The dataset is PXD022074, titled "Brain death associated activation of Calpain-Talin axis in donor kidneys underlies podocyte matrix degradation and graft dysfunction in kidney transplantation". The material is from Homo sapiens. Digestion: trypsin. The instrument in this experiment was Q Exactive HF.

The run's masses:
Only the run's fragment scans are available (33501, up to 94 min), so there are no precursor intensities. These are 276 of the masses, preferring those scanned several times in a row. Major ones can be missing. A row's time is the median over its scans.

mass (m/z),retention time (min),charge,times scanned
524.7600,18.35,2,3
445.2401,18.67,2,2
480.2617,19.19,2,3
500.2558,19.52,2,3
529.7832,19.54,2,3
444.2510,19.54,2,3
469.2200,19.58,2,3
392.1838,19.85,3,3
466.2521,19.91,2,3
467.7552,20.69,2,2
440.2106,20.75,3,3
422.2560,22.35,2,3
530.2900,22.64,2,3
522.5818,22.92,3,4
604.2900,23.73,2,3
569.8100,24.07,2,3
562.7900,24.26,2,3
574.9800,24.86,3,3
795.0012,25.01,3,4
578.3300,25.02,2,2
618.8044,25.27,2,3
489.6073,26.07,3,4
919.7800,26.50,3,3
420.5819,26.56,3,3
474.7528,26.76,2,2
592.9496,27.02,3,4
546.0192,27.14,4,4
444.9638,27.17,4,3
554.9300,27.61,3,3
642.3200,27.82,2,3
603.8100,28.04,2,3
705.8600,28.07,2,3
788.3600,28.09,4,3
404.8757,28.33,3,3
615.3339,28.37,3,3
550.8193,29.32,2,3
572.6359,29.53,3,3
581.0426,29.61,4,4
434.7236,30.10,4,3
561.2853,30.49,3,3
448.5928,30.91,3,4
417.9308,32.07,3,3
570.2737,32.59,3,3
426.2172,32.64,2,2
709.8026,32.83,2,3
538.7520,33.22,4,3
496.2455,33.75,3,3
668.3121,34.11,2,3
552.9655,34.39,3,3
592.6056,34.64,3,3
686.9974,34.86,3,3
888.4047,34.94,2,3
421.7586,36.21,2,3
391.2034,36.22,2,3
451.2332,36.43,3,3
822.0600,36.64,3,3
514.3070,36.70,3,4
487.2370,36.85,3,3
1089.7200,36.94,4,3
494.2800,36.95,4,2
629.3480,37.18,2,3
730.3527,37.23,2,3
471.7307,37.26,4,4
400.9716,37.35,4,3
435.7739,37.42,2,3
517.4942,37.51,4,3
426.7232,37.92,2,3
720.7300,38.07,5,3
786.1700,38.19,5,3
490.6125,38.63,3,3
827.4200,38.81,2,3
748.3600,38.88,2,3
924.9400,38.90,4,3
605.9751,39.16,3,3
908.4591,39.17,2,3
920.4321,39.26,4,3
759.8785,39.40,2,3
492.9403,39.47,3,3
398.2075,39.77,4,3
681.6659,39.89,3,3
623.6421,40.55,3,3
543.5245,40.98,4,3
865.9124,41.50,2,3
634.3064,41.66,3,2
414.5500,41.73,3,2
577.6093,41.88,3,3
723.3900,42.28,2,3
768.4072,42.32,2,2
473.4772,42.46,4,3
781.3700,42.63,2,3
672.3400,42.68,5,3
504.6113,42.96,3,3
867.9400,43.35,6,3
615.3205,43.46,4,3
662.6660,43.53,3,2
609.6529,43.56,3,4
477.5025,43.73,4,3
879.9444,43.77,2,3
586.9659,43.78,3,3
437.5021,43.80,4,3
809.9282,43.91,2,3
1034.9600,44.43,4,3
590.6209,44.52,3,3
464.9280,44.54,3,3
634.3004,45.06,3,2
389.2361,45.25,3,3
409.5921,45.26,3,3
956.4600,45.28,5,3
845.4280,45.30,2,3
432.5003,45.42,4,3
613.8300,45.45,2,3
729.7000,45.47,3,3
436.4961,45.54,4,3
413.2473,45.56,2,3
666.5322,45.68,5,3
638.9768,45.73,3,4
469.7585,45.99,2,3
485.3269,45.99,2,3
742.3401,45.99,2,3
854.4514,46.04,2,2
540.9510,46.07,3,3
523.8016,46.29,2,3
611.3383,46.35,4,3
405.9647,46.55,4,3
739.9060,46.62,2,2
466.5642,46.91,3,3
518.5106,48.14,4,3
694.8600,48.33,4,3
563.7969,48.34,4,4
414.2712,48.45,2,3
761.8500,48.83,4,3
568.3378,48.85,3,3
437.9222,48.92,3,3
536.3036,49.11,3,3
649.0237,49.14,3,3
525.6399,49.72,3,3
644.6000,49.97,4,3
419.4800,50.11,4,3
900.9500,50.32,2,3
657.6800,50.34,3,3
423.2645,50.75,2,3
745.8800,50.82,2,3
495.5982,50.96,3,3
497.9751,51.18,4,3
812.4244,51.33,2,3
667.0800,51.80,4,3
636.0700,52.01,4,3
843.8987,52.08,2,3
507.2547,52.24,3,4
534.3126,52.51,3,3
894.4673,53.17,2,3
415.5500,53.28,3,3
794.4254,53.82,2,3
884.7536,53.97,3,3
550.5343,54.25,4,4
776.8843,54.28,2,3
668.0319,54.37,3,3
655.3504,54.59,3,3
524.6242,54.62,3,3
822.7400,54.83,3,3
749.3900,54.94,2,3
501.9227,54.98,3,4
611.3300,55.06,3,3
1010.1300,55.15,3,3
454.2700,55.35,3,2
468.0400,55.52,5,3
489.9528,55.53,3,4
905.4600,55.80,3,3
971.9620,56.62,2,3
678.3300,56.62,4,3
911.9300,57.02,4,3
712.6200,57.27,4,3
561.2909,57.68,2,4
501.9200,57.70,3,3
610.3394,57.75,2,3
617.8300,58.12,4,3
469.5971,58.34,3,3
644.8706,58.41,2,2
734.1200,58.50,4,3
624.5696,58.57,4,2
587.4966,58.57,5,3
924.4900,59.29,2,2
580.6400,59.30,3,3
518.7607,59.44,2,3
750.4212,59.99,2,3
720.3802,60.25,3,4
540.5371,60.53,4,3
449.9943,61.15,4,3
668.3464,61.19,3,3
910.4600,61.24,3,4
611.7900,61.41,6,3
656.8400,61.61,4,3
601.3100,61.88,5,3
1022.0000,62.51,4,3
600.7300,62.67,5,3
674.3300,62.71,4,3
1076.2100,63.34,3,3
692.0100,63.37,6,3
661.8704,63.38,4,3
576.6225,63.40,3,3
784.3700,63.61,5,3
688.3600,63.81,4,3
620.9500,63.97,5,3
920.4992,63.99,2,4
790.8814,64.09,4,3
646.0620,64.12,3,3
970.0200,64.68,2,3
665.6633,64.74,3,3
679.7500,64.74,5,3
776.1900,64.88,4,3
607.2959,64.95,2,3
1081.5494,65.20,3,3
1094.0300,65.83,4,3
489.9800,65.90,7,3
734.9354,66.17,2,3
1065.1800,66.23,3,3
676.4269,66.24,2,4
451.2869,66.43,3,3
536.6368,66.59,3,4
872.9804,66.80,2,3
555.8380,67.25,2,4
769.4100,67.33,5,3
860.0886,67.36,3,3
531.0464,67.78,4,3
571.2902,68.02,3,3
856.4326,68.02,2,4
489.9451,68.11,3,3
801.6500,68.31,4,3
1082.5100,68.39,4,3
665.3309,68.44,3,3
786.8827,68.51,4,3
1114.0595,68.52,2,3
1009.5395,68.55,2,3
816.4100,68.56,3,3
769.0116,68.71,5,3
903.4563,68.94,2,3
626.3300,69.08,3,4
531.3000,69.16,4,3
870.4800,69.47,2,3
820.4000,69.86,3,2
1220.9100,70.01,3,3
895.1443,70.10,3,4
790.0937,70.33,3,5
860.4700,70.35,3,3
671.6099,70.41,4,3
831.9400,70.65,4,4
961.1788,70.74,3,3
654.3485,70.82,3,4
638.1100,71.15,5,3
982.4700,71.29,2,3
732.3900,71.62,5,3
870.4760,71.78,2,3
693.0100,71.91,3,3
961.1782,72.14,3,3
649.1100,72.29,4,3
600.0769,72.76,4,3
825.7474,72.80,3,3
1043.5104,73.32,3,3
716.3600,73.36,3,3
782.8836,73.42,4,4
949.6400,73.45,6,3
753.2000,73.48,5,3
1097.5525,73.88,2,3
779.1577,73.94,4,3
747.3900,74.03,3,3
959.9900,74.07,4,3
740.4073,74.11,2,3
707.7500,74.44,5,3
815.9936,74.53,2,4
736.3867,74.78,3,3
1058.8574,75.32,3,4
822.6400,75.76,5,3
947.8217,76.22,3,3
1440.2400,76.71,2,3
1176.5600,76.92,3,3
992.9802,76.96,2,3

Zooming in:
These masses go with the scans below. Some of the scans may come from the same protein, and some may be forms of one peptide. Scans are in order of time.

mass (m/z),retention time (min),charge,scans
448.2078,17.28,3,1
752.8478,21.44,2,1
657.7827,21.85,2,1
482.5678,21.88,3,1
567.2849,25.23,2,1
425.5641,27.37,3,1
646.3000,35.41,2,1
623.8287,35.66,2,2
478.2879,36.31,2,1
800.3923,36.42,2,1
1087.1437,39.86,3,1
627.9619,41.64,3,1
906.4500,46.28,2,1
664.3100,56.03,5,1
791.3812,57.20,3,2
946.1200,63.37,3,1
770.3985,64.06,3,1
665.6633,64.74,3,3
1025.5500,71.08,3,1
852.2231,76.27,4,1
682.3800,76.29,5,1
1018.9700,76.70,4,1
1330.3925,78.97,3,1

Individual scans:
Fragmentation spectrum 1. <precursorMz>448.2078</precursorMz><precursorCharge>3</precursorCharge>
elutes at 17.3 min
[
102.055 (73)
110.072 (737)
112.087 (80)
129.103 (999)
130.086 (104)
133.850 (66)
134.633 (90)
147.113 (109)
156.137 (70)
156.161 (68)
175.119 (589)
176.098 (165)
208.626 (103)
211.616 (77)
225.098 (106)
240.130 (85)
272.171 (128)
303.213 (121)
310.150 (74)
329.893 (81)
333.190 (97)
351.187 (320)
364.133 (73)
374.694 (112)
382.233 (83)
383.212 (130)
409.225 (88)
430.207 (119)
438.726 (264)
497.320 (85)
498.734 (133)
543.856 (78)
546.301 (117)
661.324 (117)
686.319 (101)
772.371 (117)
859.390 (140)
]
Fragment matches: [(175.119, "y_1"), (333.190, "y_3"), (772.371, "y_8"), (859.390, "y_9"), (430.207, "y_9 2+"), (498.734, "y_10 2+"), (110.072, "imm. H"), (112.087, "imm. R-NH3")]
Best match: TSASHSSASGHTGR - 0.90
From: Zinc finger SWIM domain-containing protein 8 (ZSWIM8, A7E2V4)

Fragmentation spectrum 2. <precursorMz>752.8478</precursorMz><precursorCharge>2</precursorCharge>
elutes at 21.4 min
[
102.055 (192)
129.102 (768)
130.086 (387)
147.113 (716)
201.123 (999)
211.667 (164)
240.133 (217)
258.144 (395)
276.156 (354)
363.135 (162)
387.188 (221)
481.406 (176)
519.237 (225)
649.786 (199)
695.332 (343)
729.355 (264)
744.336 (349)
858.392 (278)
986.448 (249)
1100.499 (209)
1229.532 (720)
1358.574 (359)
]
Fragment matches: [(147.113, "y_1"), (276.156, "y_2"), (519.237, "y_4"), (695.332, "y_11 2+"), (729.355, "b_6"), (858.392, "b_7"), (986.448, "b_8"), (1100.499, "b_9"), (1229.532, "b_10"), (1358.574, "b_11"), (129.102, "y_1-H2O"), (130.086, "y_1-NH3"), (258.144, "y_2-H2O"), (387.188, "y_3-H2O"), (201.123, "a_2"), (744.336, "p-NH3 2+"), (102.055, "imm. E")]
Best match: DLQTRDEQNEEK - 0.99
From: Myosin-10 (MYH10, P35580)

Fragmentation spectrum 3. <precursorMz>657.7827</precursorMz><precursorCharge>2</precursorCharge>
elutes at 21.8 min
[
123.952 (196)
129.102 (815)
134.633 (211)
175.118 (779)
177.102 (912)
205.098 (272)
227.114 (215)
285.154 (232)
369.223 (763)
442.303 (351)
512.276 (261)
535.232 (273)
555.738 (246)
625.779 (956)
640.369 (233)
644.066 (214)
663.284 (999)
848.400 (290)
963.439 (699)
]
Fragment matches: [(175.118, "y_1"), (535.232, "y_4"), (663.284, "y_5"), (848.400, "y_7"), (963.439, "y_8"), (555.738, "y_9 2+"), (205.098, "b_2"), (177.102, "a_2")]
Best match: GFM(+15.99)DGKQAC(+57.02)ER - 0.99
From: Myosin-10 (MYH10, P35580)

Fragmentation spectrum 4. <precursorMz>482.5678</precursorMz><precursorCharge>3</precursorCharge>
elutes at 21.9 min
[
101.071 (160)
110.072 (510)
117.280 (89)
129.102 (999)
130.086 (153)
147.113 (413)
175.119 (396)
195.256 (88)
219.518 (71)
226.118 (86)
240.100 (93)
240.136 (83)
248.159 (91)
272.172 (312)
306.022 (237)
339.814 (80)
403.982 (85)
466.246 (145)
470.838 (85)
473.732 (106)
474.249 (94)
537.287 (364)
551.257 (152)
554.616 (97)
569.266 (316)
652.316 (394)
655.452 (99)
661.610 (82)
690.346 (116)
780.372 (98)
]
Fragment matches: [(175.119, "y_1"), (272.172, "y_2"), (466.246, "y_4"), (537.287, "y_5"), (652.316, "y_6"), (780.372, "y_7"), (569.266, "b_6"), (551.257, "b_6-H2O"), (226.118, "internal PQ"), (101.071, "imm. Q"), (110.072, "imm. H")]
Best match: HSSLSGPQDAGHPR - 0.99
From: Laminin subunit gamma-3 (LAMC3, Q9Y6N6)

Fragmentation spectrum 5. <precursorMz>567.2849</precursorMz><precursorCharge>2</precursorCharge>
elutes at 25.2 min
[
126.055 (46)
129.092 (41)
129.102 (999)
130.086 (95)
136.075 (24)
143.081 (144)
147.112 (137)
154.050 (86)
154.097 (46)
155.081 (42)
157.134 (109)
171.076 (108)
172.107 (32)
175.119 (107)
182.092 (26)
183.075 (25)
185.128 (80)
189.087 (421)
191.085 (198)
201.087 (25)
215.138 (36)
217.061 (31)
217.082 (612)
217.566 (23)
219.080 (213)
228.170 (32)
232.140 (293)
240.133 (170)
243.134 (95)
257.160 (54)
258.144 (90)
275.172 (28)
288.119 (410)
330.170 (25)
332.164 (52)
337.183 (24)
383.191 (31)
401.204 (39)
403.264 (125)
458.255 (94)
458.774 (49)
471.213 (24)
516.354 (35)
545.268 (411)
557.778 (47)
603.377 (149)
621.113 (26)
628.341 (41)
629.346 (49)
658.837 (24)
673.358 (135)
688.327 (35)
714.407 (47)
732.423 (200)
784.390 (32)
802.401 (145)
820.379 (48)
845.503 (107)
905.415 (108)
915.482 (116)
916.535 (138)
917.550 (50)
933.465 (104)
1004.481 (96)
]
Fragment matches: [(175.119, "y_1"), (232.140, "y_2"), (545.268, "y_5"), (673.358, "y_6"), (337.183, "y_6 2+"), (802.401, "y_7"), (915.482, "y_8"), (458.255, "y_8 2+"), (219.080, "b_2"), (332.164, "b_3"), (784.390, "y_7-H2O"), (191.085, "a_2")]
Best match: SMLEKPTDGR - 0.99
From: Angiotensin-converting enzyme (ACE, P12821)
Likely also present: SEALESIKQK (2+), giving y_1 147.112, b_2 217.082, y_2 275.172, b_3 288.119, b_4 401.204, y_3 403.264, y_4 516.354, y_6 732.423, y_7 845.503

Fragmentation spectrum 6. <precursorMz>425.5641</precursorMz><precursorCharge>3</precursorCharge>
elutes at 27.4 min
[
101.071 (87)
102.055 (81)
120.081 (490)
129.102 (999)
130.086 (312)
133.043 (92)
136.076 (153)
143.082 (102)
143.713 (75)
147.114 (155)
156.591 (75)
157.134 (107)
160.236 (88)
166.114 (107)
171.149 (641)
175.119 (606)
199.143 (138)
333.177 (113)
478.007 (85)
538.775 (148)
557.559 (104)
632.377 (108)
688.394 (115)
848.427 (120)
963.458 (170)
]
Fragment matches: [(147.114, "y_1"), (333.177, "y_3"), (688.394, "y_6"), (848.427, "y_7"), (963.458, "y_8"), (538.775, "y_9 2+"), (199.143, "b_2"), (129.102, "y_1-H2O"), (130.086, "y_1-NH3"), (171.149, "a_2"), (101.071, "imm. Q"), (102.055, "imm. E"), (133.043, "imm. C(cam)")]
Best match: VVIDC(+57.02)KQVGEK - 0.99
From: Collagen alpha-1(XIV) chain (COL14A1, Q05707)

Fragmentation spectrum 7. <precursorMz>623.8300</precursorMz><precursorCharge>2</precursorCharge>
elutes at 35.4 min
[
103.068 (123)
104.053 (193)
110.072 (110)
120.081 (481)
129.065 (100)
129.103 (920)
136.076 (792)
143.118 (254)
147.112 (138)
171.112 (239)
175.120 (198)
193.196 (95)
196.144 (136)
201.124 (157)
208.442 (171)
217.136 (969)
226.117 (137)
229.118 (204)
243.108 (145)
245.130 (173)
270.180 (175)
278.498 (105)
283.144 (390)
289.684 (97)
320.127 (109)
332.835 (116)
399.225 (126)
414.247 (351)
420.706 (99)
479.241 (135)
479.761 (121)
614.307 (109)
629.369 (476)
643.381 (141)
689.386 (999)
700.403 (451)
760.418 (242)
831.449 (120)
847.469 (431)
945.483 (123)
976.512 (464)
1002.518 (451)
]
Fragment matches: [(147.112, "y_1"), (479.241, "y_5"), (689.386, "y_7"), (760.418, "y_8"), (831.449, "y_9"), (945.483, "y_10"), (1002.518, "y_11"), (245.130, "b_2"), (129.103, "y_1-H2O"), (201.124, "y_2-NH3"), (217.136, "a_2"), (243.108, "internal GNA"), (104.053, "imm. M")]
Best match: MLGNAAPLSSSAK - 0.99
From: Laminin subunit gamma-3 (LAMC3, Q9Y6N6)
Likely also present: GIVEFASKPAAR (2+), giving b_2 171.112, y_1 175.120, b_3 270.180, b_4 399.225, y_4 414.247, y_6 629.369, y_7 700.403, y_8 847.469, y_9 976.512

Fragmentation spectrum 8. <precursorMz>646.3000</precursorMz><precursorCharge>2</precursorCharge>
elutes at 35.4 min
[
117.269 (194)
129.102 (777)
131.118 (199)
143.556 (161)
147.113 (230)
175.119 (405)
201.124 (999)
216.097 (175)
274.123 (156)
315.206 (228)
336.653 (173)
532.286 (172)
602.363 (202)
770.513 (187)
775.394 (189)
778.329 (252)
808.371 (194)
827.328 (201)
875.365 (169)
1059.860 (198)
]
Fragment matches: nothing assigned
Best match: no reliable match

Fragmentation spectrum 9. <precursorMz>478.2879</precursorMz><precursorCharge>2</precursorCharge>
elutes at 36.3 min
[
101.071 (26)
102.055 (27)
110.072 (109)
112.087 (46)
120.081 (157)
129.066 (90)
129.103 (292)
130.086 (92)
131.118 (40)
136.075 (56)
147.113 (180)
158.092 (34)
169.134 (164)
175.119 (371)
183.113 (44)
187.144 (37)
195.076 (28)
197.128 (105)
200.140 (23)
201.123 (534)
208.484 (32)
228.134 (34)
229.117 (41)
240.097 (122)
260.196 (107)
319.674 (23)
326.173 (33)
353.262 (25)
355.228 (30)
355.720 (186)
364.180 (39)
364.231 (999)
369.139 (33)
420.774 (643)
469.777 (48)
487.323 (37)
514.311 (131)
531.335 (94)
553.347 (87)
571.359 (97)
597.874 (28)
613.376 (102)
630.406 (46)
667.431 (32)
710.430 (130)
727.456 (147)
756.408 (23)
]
Fragment matches: [(175.119, "y_1"), (531.335, "y_4"), (630.406, "y_5"), (727.456, "y_6"), (364.231, "y_6 2+"), (420.774, "y_7 2+"), (229.117, "b_2"), (326.173, "b_3"), (158.092, "y_1-NH3"), (514.311, "y_4-NH3"), (613.376, "y_5-NH3"), (710.430, "y_6-NH3"), (355.228, "y_6-H2O 2+"), (355.720, "y_6-NH3 2+"), (201.123, "a_2"), (469.777, "p-NH3 2+"), (169.134, "internal PV-CO"), (197.128, "internal PV"), (553.347, "internal PVSLR"), (112.087, "imm. R-NH3")]
Best match: DLPVSLRR - 0.99
From: Angiotensin-converting enzyme (ACE, P12821)

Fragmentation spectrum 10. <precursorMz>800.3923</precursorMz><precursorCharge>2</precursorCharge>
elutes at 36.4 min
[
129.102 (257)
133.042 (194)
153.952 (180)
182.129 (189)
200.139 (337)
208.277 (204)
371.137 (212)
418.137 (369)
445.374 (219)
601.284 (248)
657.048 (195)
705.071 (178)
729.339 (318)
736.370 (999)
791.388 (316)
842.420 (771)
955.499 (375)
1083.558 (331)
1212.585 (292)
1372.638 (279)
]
Fragment matches: [(601.284, "y_5"), (729.339, "y_6"), (842.420, "y_7"), (955.499, "y_8"), (1083.558, "y_9"), (1212.585, "y_10"), (1372.638, "y_11"), (736.370, "y_12 2+"), (371.137, "b_3-NH3"), (200.139, "a_2"), (791.388, "p-H2O 2+"), (418.137, "internal C(+57.02)EQ"), (133.042, "imm. C(cam)")]
Best match: QVC(+57.02)EQLIQSHMAR - 0.99
From: Collagen alpha-1(XIV) chain (COL14A1, Q05707)

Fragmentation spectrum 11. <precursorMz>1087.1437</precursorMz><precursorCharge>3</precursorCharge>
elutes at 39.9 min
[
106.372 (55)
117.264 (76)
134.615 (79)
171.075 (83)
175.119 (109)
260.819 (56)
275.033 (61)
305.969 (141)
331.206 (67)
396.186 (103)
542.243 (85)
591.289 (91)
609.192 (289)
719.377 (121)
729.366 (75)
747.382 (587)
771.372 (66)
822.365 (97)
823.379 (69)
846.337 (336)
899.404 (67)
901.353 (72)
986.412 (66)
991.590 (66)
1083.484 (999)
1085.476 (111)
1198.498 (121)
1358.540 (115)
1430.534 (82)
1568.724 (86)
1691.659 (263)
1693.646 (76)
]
Fragment matches: [(175.119, "y_1"), (331.206, "y_3"), (899.404, "y_8"), (986.412, "y_9"), (1083.484, "y_10"), (542.243, "y_10 2+"), (1198.498, "y_11"), (1358.540, "y_12"), (1691.659, "y_15"), (846.337, "y_15 2+"), (171.075, "b_2"), (591.289, "b_6"), (747.382, "b_8"), (1568.724, "b_17"), (901.353, "y_16-H2O 2+"), (729.366, "b_8-H2O"), (719.377, "a_8"), (396.186, "internal P(+15.99)GPQ"), (609.192, "internal P(+15.99)GYC(+57.02)D")]
Best match: GP(+15.99)P(+15.99)GHLGVP(+15.99)GPQGPSGQP(+15.99)GYC(+57.02)DPSSC(+57.02)SAYGVR - 0.35 / another sequence or form - 0.65
From: Collagen alpha-1(XIV) chain (COL14A1, Q05707), if the peptide is right

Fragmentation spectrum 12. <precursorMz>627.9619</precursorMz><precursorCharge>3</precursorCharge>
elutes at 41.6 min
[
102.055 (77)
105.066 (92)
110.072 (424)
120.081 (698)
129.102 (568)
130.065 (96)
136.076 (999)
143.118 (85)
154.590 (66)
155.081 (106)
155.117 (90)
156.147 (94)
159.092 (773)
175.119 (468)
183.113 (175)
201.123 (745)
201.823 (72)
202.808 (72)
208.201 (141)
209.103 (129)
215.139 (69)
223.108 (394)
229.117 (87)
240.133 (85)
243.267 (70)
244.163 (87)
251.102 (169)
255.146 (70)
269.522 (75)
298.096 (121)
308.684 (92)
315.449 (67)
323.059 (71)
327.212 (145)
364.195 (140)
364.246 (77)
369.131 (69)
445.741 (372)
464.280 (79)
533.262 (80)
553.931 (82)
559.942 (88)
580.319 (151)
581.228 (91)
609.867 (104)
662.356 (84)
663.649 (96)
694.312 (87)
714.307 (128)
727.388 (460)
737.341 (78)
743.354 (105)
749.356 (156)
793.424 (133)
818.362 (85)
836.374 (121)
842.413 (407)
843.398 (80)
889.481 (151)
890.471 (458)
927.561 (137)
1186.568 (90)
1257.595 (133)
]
Fragment matches: [(580.319, "y_4"), (727.388, "y_5"), (364.195, "y_5 2+"), (842.413, "y_6"), (1186.568, "y_9"), (1257.595, "y_10"), (229.117, "b_2"), (129.102, "y_1-H2O"), (836.374, "b_8-H2O"), (102.055, "a_1"), (201.123, "a_2"), (209.103, "internal HA"), (298.096, "internal C(+57.02)H"), (369.131, "internal C(+57.02)HA"), (110.072, "imm. H"), (120.081, "imm. F"), (136.076, "imm. Y"), (159.092, "imm. W")]
Best match: EVVC(+57.02)HASAWDFYNRK - 0.90
From: Angiotensin-converting enzyme (ACE, P12821)

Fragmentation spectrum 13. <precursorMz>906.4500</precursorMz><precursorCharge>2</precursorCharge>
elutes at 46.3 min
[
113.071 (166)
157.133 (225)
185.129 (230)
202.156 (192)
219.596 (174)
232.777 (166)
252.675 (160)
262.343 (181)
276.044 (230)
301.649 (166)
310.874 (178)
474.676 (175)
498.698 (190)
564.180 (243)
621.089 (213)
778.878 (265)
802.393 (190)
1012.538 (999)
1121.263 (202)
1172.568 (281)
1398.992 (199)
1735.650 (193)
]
Fragment matches: [(802.393, "y_7"), (1012.538, "y_9"), (1172.568, "y_10"), (778.878, "y_14 2+"), (185.129, "b_2"), (157.133, "a_2")]
Best match: ALAPSAEC(+57.02)PIAEENLAR - 0.90
From: Germinal-center associated nuclear protein (MCM3AP, O60318)

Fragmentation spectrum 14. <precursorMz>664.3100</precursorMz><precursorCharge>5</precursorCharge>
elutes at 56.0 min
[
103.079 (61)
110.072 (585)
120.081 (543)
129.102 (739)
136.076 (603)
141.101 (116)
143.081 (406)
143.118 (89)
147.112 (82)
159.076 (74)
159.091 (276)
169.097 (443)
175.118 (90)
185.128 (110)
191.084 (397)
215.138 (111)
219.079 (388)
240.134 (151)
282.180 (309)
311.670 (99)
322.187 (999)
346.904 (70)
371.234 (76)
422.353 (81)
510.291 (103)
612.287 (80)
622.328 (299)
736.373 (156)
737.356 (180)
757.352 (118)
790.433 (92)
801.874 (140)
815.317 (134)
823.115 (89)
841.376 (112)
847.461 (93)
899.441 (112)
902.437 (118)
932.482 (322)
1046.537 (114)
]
Fragment matches: [(175.118, "y_1"), (322.187, "y_2"), (622.328, "y_5"), (311.670, "y_5 2+"), (737.356, "y_6"), (219.079, "b_2"), (902.437, "b_8"), (801.874, "b_14 2+"), (757.352, "b_20 3+"), (191.084, "a_2"), (159.076, "internal AS"), (110.072, "imm. H"), (120.081, "imm. F"), (136.076, "imm. Y"), (159.091, "imm. W")]
Best match: SMLEKPTDGREVVC(+57.02)HASAWDFYN(+0.98)GKDFR at M+1 - 0.60 / SMLEKPTDGREVVC(+57.02)HASAWDFYNGKDFR at M+2 - 0.30
The 1 Da shift has two readings: isotope or deamidation.
From: Angiotensin-converting enzyme (ACE, P12821)

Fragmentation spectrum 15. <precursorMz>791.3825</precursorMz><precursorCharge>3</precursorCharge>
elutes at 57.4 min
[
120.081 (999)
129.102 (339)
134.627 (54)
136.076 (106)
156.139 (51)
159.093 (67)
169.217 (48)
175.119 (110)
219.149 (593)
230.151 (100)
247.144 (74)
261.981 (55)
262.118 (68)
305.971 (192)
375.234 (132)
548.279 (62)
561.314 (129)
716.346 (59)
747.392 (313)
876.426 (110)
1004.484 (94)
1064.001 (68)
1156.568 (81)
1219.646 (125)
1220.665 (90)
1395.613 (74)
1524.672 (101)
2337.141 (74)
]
Fragment matches: [(175.119, "y_1"), (375.234, "y_3"), (561.314, "y_4"), (747.392, "y_5"), (876.426, "y_6"), (1004.484, "y_7"), (1524.672, "y_11"), (247.144, "b_2"), (219.149, "a_2"), (230.151, "internal TK"), (120.081, "imm. F"), (136.076, "imm. Y"), (159.093, "imm. W")]
Best match: VFDGSITKENYNQEWWSLR - 0.90
From: Angiotensin-converting enzyme (ACE, P12821)

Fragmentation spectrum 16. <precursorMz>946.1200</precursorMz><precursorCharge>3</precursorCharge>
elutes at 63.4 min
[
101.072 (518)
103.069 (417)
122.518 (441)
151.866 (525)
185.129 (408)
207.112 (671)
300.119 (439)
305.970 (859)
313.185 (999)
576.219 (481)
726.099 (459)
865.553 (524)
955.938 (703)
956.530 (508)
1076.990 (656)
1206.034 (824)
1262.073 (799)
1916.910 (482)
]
Fragment matches: [(955.938, "y_15 2+"), (1076.990, "y_17 2+"), (1206.034, "y_19 2+"), (185.129, "b_2"), (313.185, "b_3"), (101.072, "imm. Q")]
Best match: IAQLEEELEEEQSNMELLN(+0.98)DRFR - 0.25 / IAQLEEELEEEQSN(+0.98)MELLNDRFR - 0.25 / IAQLEEELEEEQ(+0.98)SNMELLNDRFR - 0.05 / another sequence or form - 0.45
The doubt is over which residue is modified.
From: Myosin-10 (MYH10, P35580), if the peptide is right

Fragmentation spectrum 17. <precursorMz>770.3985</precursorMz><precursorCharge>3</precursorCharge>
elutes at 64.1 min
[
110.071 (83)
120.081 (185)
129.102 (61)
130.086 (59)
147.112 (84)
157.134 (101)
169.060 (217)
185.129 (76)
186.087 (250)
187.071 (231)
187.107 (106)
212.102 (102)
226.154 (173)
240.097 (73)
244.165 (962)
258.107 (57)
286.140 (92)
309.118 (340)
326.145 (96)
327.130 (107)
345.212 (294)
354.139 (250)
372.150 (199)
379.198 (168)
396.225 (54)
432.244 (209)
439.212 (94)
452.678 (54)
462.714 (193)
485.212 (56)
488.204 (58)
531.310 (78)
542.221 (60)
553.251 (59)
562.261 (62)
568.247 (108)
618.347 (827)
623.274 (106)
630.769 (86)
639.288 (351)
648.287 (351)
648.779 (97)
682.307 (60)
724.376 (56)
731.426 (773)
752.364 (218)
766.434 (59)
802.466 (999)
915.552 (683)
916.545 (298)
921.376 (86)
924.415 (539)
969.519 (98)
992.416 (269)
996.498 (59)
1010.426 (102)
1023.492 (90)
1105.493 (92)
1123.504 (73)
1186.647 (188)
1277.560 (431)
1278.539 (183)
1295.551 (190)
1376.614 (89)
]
Fragment matches: [(147.112, "y_1"), (244.165, "y_2"), (345.212, "y_3"), (432.244, "y_4"), (531.310, "y_5"), (618.347, "y_6"), (731.426, "y_7"), (802.466, "y_8"), (915.552, "y_9"), (1186.647, "y_12"), (969.519, "y_19 2+"), (187.071, "b_2"), (258.107, "b_3"), (372.150, "b_4"), (1010.426, "b_10"), (1123.504, "b_11"), (562.261, "b_11 2+"), (1295.551, "b_13"), (648.287, "b_13 2+"), (129.102, "y_1-H2O"), (130.086, "y_1-NH3"), (226.154, "y_2-H2O"), (169.060, "b_2-H2O"), (240.097, "b_3-H2O"), (354.139, "b_4-H2O"), (921.376, "b_9-H2O"), (992.416, "b_10-H2O"), (1105.493, "b_11-H2O"), (553.251, "b_11-H2O 2+"), (1277.560, "b_13-H2O"), (1278.539, "b_13-NH3"), (639.288, "b_13-H2O 2+"), (1376.614, "b_14-H2O"), (157.134, "internal AI-CO"), (185.129, "internal AI"), (186.087, "internal AN"), (187.107, "internal SV"), (212.102, "internal NP"), (286.140, "internal IGD"), (485.212, "internal FHEA"), (568.247, "internal PGFHE"), (110.071, "imm. H"), (120.081, "imm. F")]
Best match: EGANPGFHEAIGDVLALSVSTPK - 0.99
From: Angiotensin-converting enzyme (ACE, P12821)

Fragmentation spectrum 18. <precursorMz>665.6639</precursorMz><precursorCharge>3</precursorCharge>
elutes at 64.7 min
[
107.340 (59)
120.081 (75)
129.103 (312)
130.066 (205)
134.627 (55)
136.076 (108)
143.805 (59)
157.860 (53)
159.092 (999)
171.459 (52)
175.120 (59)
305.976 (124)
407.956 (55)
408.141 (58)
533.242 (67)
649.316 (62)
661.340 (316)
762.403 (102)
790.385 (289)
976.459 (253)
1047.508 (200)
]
Fragment matches: [(661.340, "y_5"), (790.385, "y_6"), (976.459, "y_7"), (1047.508, "y_8"), (649.316, "b_5"), (762.403, "b_6"), (129.103, "y_1-H2O"), (408.141, "internal YED"), (136.076, "imm. Y"), (159.092, "imm. W")]
Best match: KYEDLLWAWEGWRDK - 0.90
From: Angiotensin-converting enzyme (ACE, P12821)

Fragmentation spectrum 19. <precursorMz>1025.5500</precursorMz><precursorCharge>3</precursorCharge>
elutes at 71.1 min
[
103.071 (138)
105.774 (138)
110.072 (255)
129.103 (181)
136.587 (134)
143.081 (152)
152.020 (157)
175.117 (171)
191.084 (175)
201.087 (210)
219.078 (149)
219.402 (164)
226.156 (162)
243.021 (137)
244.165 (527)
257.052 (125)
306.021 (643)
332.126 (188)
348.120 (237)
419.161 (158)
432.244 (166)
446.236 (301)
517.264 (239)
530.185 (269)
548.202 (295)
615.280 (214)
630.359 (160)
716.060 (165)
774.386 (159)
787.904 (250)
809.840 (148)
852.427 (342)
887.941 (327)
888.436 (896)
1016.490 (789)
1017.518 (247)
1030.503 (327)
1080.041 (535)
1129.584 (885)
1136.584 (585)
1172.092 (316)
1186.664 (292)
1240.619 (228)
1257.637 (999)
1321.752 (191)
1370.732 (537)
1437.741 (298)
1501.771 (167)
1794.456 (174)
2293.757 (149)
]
Fragment matches: [(244.165, "y_2"), (432.244, "y_4"), (1186.664, "y_12"), (1136.584, "b_11"), (1437.741, "b_14"), (787.904, "b_15 2+"), (852.427, "b_16 2+"), (887.941, "b_17 2+"), (1030.503, "b_20 2+"), (1080.041, "b_21 2+"), (1172.092, "b_23 2+"), (129.103, "y_1-H2O"), (226.156, "y_2-H2O"), (1017.518, "y_20-H2O 2+"), (110.072, "imm. H"), (888.436, "b_17 2+ iso1")]
Best match: DLPVALREGANPGFHEAIGDVLALSVSTPK at M+1 - 0.90
From: Angiotensin-converting enzyme (ACE, P12821)

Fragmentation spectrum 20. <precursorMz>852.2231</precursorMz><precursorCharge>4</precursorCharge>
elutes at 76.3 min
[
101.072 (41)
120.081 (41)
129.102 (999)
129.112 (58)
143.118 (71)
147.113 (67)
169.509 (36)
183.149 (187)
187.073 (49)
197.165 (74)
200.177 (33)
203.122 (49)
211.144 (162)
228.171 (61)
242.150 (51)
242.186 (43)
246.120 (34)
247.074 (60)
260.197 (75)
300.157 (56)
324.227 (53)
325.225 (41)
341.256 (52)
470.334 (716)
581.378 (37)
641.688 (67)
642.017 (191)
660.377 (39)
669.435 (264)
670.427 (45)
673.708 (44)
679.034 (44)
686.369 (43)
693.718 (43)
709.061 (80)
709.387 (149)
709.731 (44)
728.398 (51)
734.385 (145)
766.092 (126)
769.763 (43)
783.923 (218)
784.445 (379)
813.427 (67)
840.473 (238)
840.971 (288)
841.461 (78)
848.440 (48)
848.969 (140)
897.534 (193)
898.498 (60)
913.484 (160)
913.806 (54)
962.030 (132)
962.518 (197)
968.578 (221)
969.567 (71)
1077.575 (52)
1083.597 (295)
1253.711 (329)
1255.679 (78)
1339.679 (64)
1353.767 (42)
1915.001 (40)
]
Fragment matches: [(147.113, "y_1"), (260.197, "y_2"), (470.334, "y_4"), (669.435, "y_6"), (784.445, "y_7"), (897.534, "y_8"), (968.578, "y_9"), (1083.597, "y_10"), (1253.711, "y_12"), (228.171, "b_2"), (341.256, "b_3"), (734.385, "b_13 2+"), (783.923, "b_14 2+"), (840.473, "b_15 2+"), (962.030, "b_17 2+"), (641.688, "b_17 3+"), (813.427, "b_22 3+"), (129.102, "y_1-H2O"), (242.186, "y_2-H2O"), (211.144, "b_2-NH3"), (324.227, "b_3-NH3"), (200.177, "a_2"), (187.073, "internal DA"), (242.150, "internal LQ"), (247.074, "internal DM"), (300.157, "internal LDA"), (101.072, "imm. Q"), (129.112, "imm. R"), (840.971, "b_15 2+ iso1")]
Best match: KVLQAGSSRPWQEVLKDMVGLDALDAQPLLK - 0.99
From: Angiotensin-converting enzyme (ACE, P12821)

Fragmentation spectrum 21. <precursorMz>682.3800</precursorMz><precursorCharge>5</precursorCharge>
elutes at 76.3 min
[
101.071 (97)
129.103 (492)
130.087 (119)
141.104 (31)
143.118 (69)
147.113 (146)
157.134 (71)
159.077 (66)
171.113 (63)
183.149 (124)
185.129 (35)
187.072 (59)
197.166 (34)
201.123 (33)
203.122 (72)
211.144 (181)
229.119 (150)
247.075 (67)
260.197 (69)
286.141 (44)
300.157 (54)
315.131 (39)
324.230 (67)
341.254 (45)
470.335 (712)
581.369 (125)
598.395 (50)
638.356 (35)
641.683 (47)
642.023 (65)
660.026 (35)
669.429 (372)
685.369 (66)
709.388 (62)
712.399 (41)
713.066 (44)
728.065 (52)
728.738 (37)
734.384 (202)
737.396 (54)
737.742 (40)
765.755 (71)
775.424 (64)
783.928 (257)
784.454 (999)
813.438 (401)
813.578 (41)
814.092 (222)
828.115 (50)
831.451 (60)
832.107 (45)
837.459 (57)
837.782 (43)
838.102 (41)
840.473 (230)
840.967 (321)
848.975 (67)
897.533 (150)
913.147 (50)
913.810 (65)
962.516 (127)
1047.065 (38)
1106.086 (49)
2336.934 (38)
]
Fragment matches: [(147.113, "y_1"), (260.197, "y_2"), (470.335, "y_4"), (598.395, "y_5"), (669.429, "y_6"), (784.454, "y_7"), (897.533, "y_8"), (341.254, "b_3"), (734.384, "b_13 2+"), (783.928, "b_14 2+"), (840.473, "b_15 2+"), (641.683, "b_17 3+"), (685.369, "b_18 3+"), (737.396, "b_20 3+"), (813.438, "b_22 3+"), (913.147, "b_25 3+"), (129.103, "y_1-H2O"), (130.087, "y_1-NH3"), (581.369, "y_5-NH3"), (211.144, "b_2-NH3"), (324.230, "b_3-NH3"), (775.424, "b_14-NH3 2+"), (831.451, "b_15-H2O 2+"), (143.118, "internal GL-CO"), (157.134, "internal AL-CO"), (159.077, "internal DA-CO"), (171.113, "internal GL"), (185.129, "internal AL"), (187.072, "internal DA"), (201.123, "internal EV-CO"), (229.119, "internal EV"), (247.075, "internal DM"), (286.141, "internal GLD"), (300.157, "internal LDA"), (315.131, "internal DAQ"), (101.071, "imm. Q"), (642.023, "b_17 3+ iso1"), (840.967, "b_15 2+ iso1")]
Best match: KVLQAGSSRPWQEVLKDMVGLDALDAQPLLK at M+2 - 0.95
From: Angiotensin-converting enzyme (ACE, P12821)

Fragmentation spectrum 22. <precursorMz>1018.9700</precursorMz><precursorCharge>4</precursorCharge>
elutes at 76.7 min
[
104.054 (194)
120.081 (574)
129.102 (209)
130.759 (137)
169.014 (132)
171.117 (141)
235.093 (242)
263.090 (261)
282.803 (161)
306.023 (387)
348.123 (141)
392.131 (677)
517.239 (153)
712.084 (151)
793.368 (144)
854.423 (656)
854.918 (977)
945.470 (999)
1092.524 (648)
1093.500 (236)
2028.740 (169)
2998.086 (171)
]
Fragment matches: [(945.470, "y_7"), (1092.524, "y_8"), (854.423, "y_14 2+"), (263.090, "b_2"), (392.131, "b_3"), (129.102, "y_1-H2O"), (235.093, "a_2"), (348.123, "internal SME"), (517.239, "internal PGTFN"), (104.054, "imm. M"), (120.081, "imm. F"), (854.918, "y_14 2+ iso1")]
Best match: MMEMFGLVEKDFSSVEGVSMEPGTFNVFPC(+57.02)YQLHK at M+2 - 0.55 / MMEMFGLVEKDFSSVEGVSMEPGTFN(+0.98)VFPC(+57.02)YQLHK at M+1 - 0.05 / another sequence or form - 0.40
The 1 Da shift has two readings: isotope or deamidation.
From: Collagen alpha-1(XIV) chain (COL14A1, Q05707), if the peptide is right

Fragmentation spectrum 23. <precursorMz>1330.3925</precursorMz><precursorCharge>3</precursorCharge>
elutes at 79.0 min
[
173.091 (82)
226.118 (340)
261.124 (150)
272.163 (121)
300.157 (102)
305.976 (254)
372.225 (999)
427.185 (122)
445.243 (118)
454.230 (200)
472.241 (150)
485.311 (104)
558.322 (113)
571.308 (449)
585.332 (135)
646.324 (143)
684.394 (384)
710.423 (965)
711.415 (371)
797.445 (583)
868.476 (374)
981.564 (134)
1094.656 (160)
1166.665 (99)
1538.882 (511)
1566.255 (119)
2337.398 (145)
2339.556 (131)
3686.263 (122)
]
Fragment matches: [(372.225, "y_3"), (485.311, "y_4"), (710.423, "y_7"), (797.445, "y_8"), (868.476, "y_9"), (981.564, "y_10"), (1094.656, "y_11"), (1538.882, "y_15"), (173.091, "b_2"), (272.163, "b_3"), (472.241, "b_5"), (571.308, "b_6"), (684.394, "b_7"), (454.230, "b_5-H2O"), (226.118, "internal PQ"), (261.124, "internal PY"), (300.157, "internal VAE"), (427.185, "internal PEAE"), (445.243, "internal APYL")]
Best match: TAVAEVLPEAESVLATVQQVGADTAPYLALLASPGALPQK - 0.90
From: Laminin subunit gamma-3 (LAMC3, Q9Y6N6)

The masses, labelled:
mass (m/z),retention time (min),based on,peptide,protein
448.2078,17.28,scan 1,TSASHSSASGHTGR,ZSWIM8
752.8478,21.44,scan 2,DLQTRDEQNEEK,MYH10
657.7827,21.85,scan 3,GFM(+15.99)DGKQAC(+57.02)ER,MYH10
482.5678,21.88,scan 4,HSSLSGPQDAGHPR,LAMC3
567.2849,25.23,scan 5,SMLEKPTDGR,ACE
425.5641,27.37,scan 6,VVIDC(+57.02)KQVGEK,COL14A1
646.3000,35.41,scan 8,unassigned,-
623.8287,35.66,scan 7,MLGNAAPLSSSAK,LAMC3
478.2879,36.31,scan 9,DLPVSLRR,ACE
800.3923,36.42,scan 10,QVC(+57.02)EQLIQSHMAR,COL14A1
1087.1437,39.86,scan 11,GP(+15.99)P(+15.99)GHLGVP(+15.99)GPQGPSGQP(+15.99)GYC(+57.02)DPSSC(+57.02)SAYGVR (only a guess),"COL14A1, if the peptide is right"
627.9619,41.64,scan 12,EVVC(+57.02)HASAWDFYNRK,ACE
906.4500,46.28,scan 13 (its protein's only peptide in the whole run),ALAPSAEC(+57.02)PIAEENLAR,MCM3AP (rests on one peptide)
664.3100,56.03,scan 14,SMLEKPTDGREVVC(+57.02)HASAWDFYN(+0.98)GKDFR at M+1 (uncertain),ACE
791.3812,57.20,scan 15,VFDGSITKENYNQEWWSLR,ACE
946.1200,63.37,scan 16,IAQLEEELEEEQSNMELLN(+0.98)DRFR (only a guess),"MYH10, if the peptide is right"
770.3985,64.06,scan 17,EGANPGFHEAIGDVLALSVSTPK,ACE
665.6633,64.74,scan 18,KYEDLLWAWEGWRDK,ACE
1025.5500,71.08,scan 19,DLPVALREGANPGFHEAIGDVLALSVSTPK at M+1,ACE
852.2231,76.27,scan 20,KVLQAGSSRPWQEVLKDMVGLDALDAQPLLK,ACE
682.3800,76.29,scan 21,KVLQAGSSRPWQEVLKDMVGLDALDAQPLLK at M+2,ACE
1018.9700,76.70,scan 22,MMEMFGLVEKDFSSVEGVSMEPGTFNVFPC(+57.02)YQLHK at M+2 (uncertain),"COL14A1, if the peptide is right"
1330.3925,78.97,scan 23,TAVAEVLPEAESVLATVQQVGADTAPYLALLASPGALPQK,LAMC3

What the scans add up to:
- Scans 2 and 3: 2 peptides of Myosin-10 (MYH10, P35580). These scans cover residues 739-749 and 1579-1590 of its 1976 residues. Scan 16 may belong here too.
- Scans 4, 7 and 23: 3 peptides of Laminin subunit gamma-3 (LAMC3, Q9Y6N6). These scans cover residues 588-601, 1223-1262 and 1383-1395 of its 1575 residues.
- Scans 5, 9, 12, 14, 15, 17, 18, 19, 20 and 21: 9 peptides of Angiotensin-converting enzyme (ACE, P12821). These scans cover residues 356-370, 403-410, 571-601, 779-793, 944-971, 1001-1030 and 1076-1094 of its 1306 residues.
- Scans 6 and 10: 2 peptides of Collagen alpha-1(XIV) chain (COL14A1, Q05707). These scans cover residues 1371-1381 and 1622-1634 of its 1796 residues. Scans 11 and 22 may belong here too.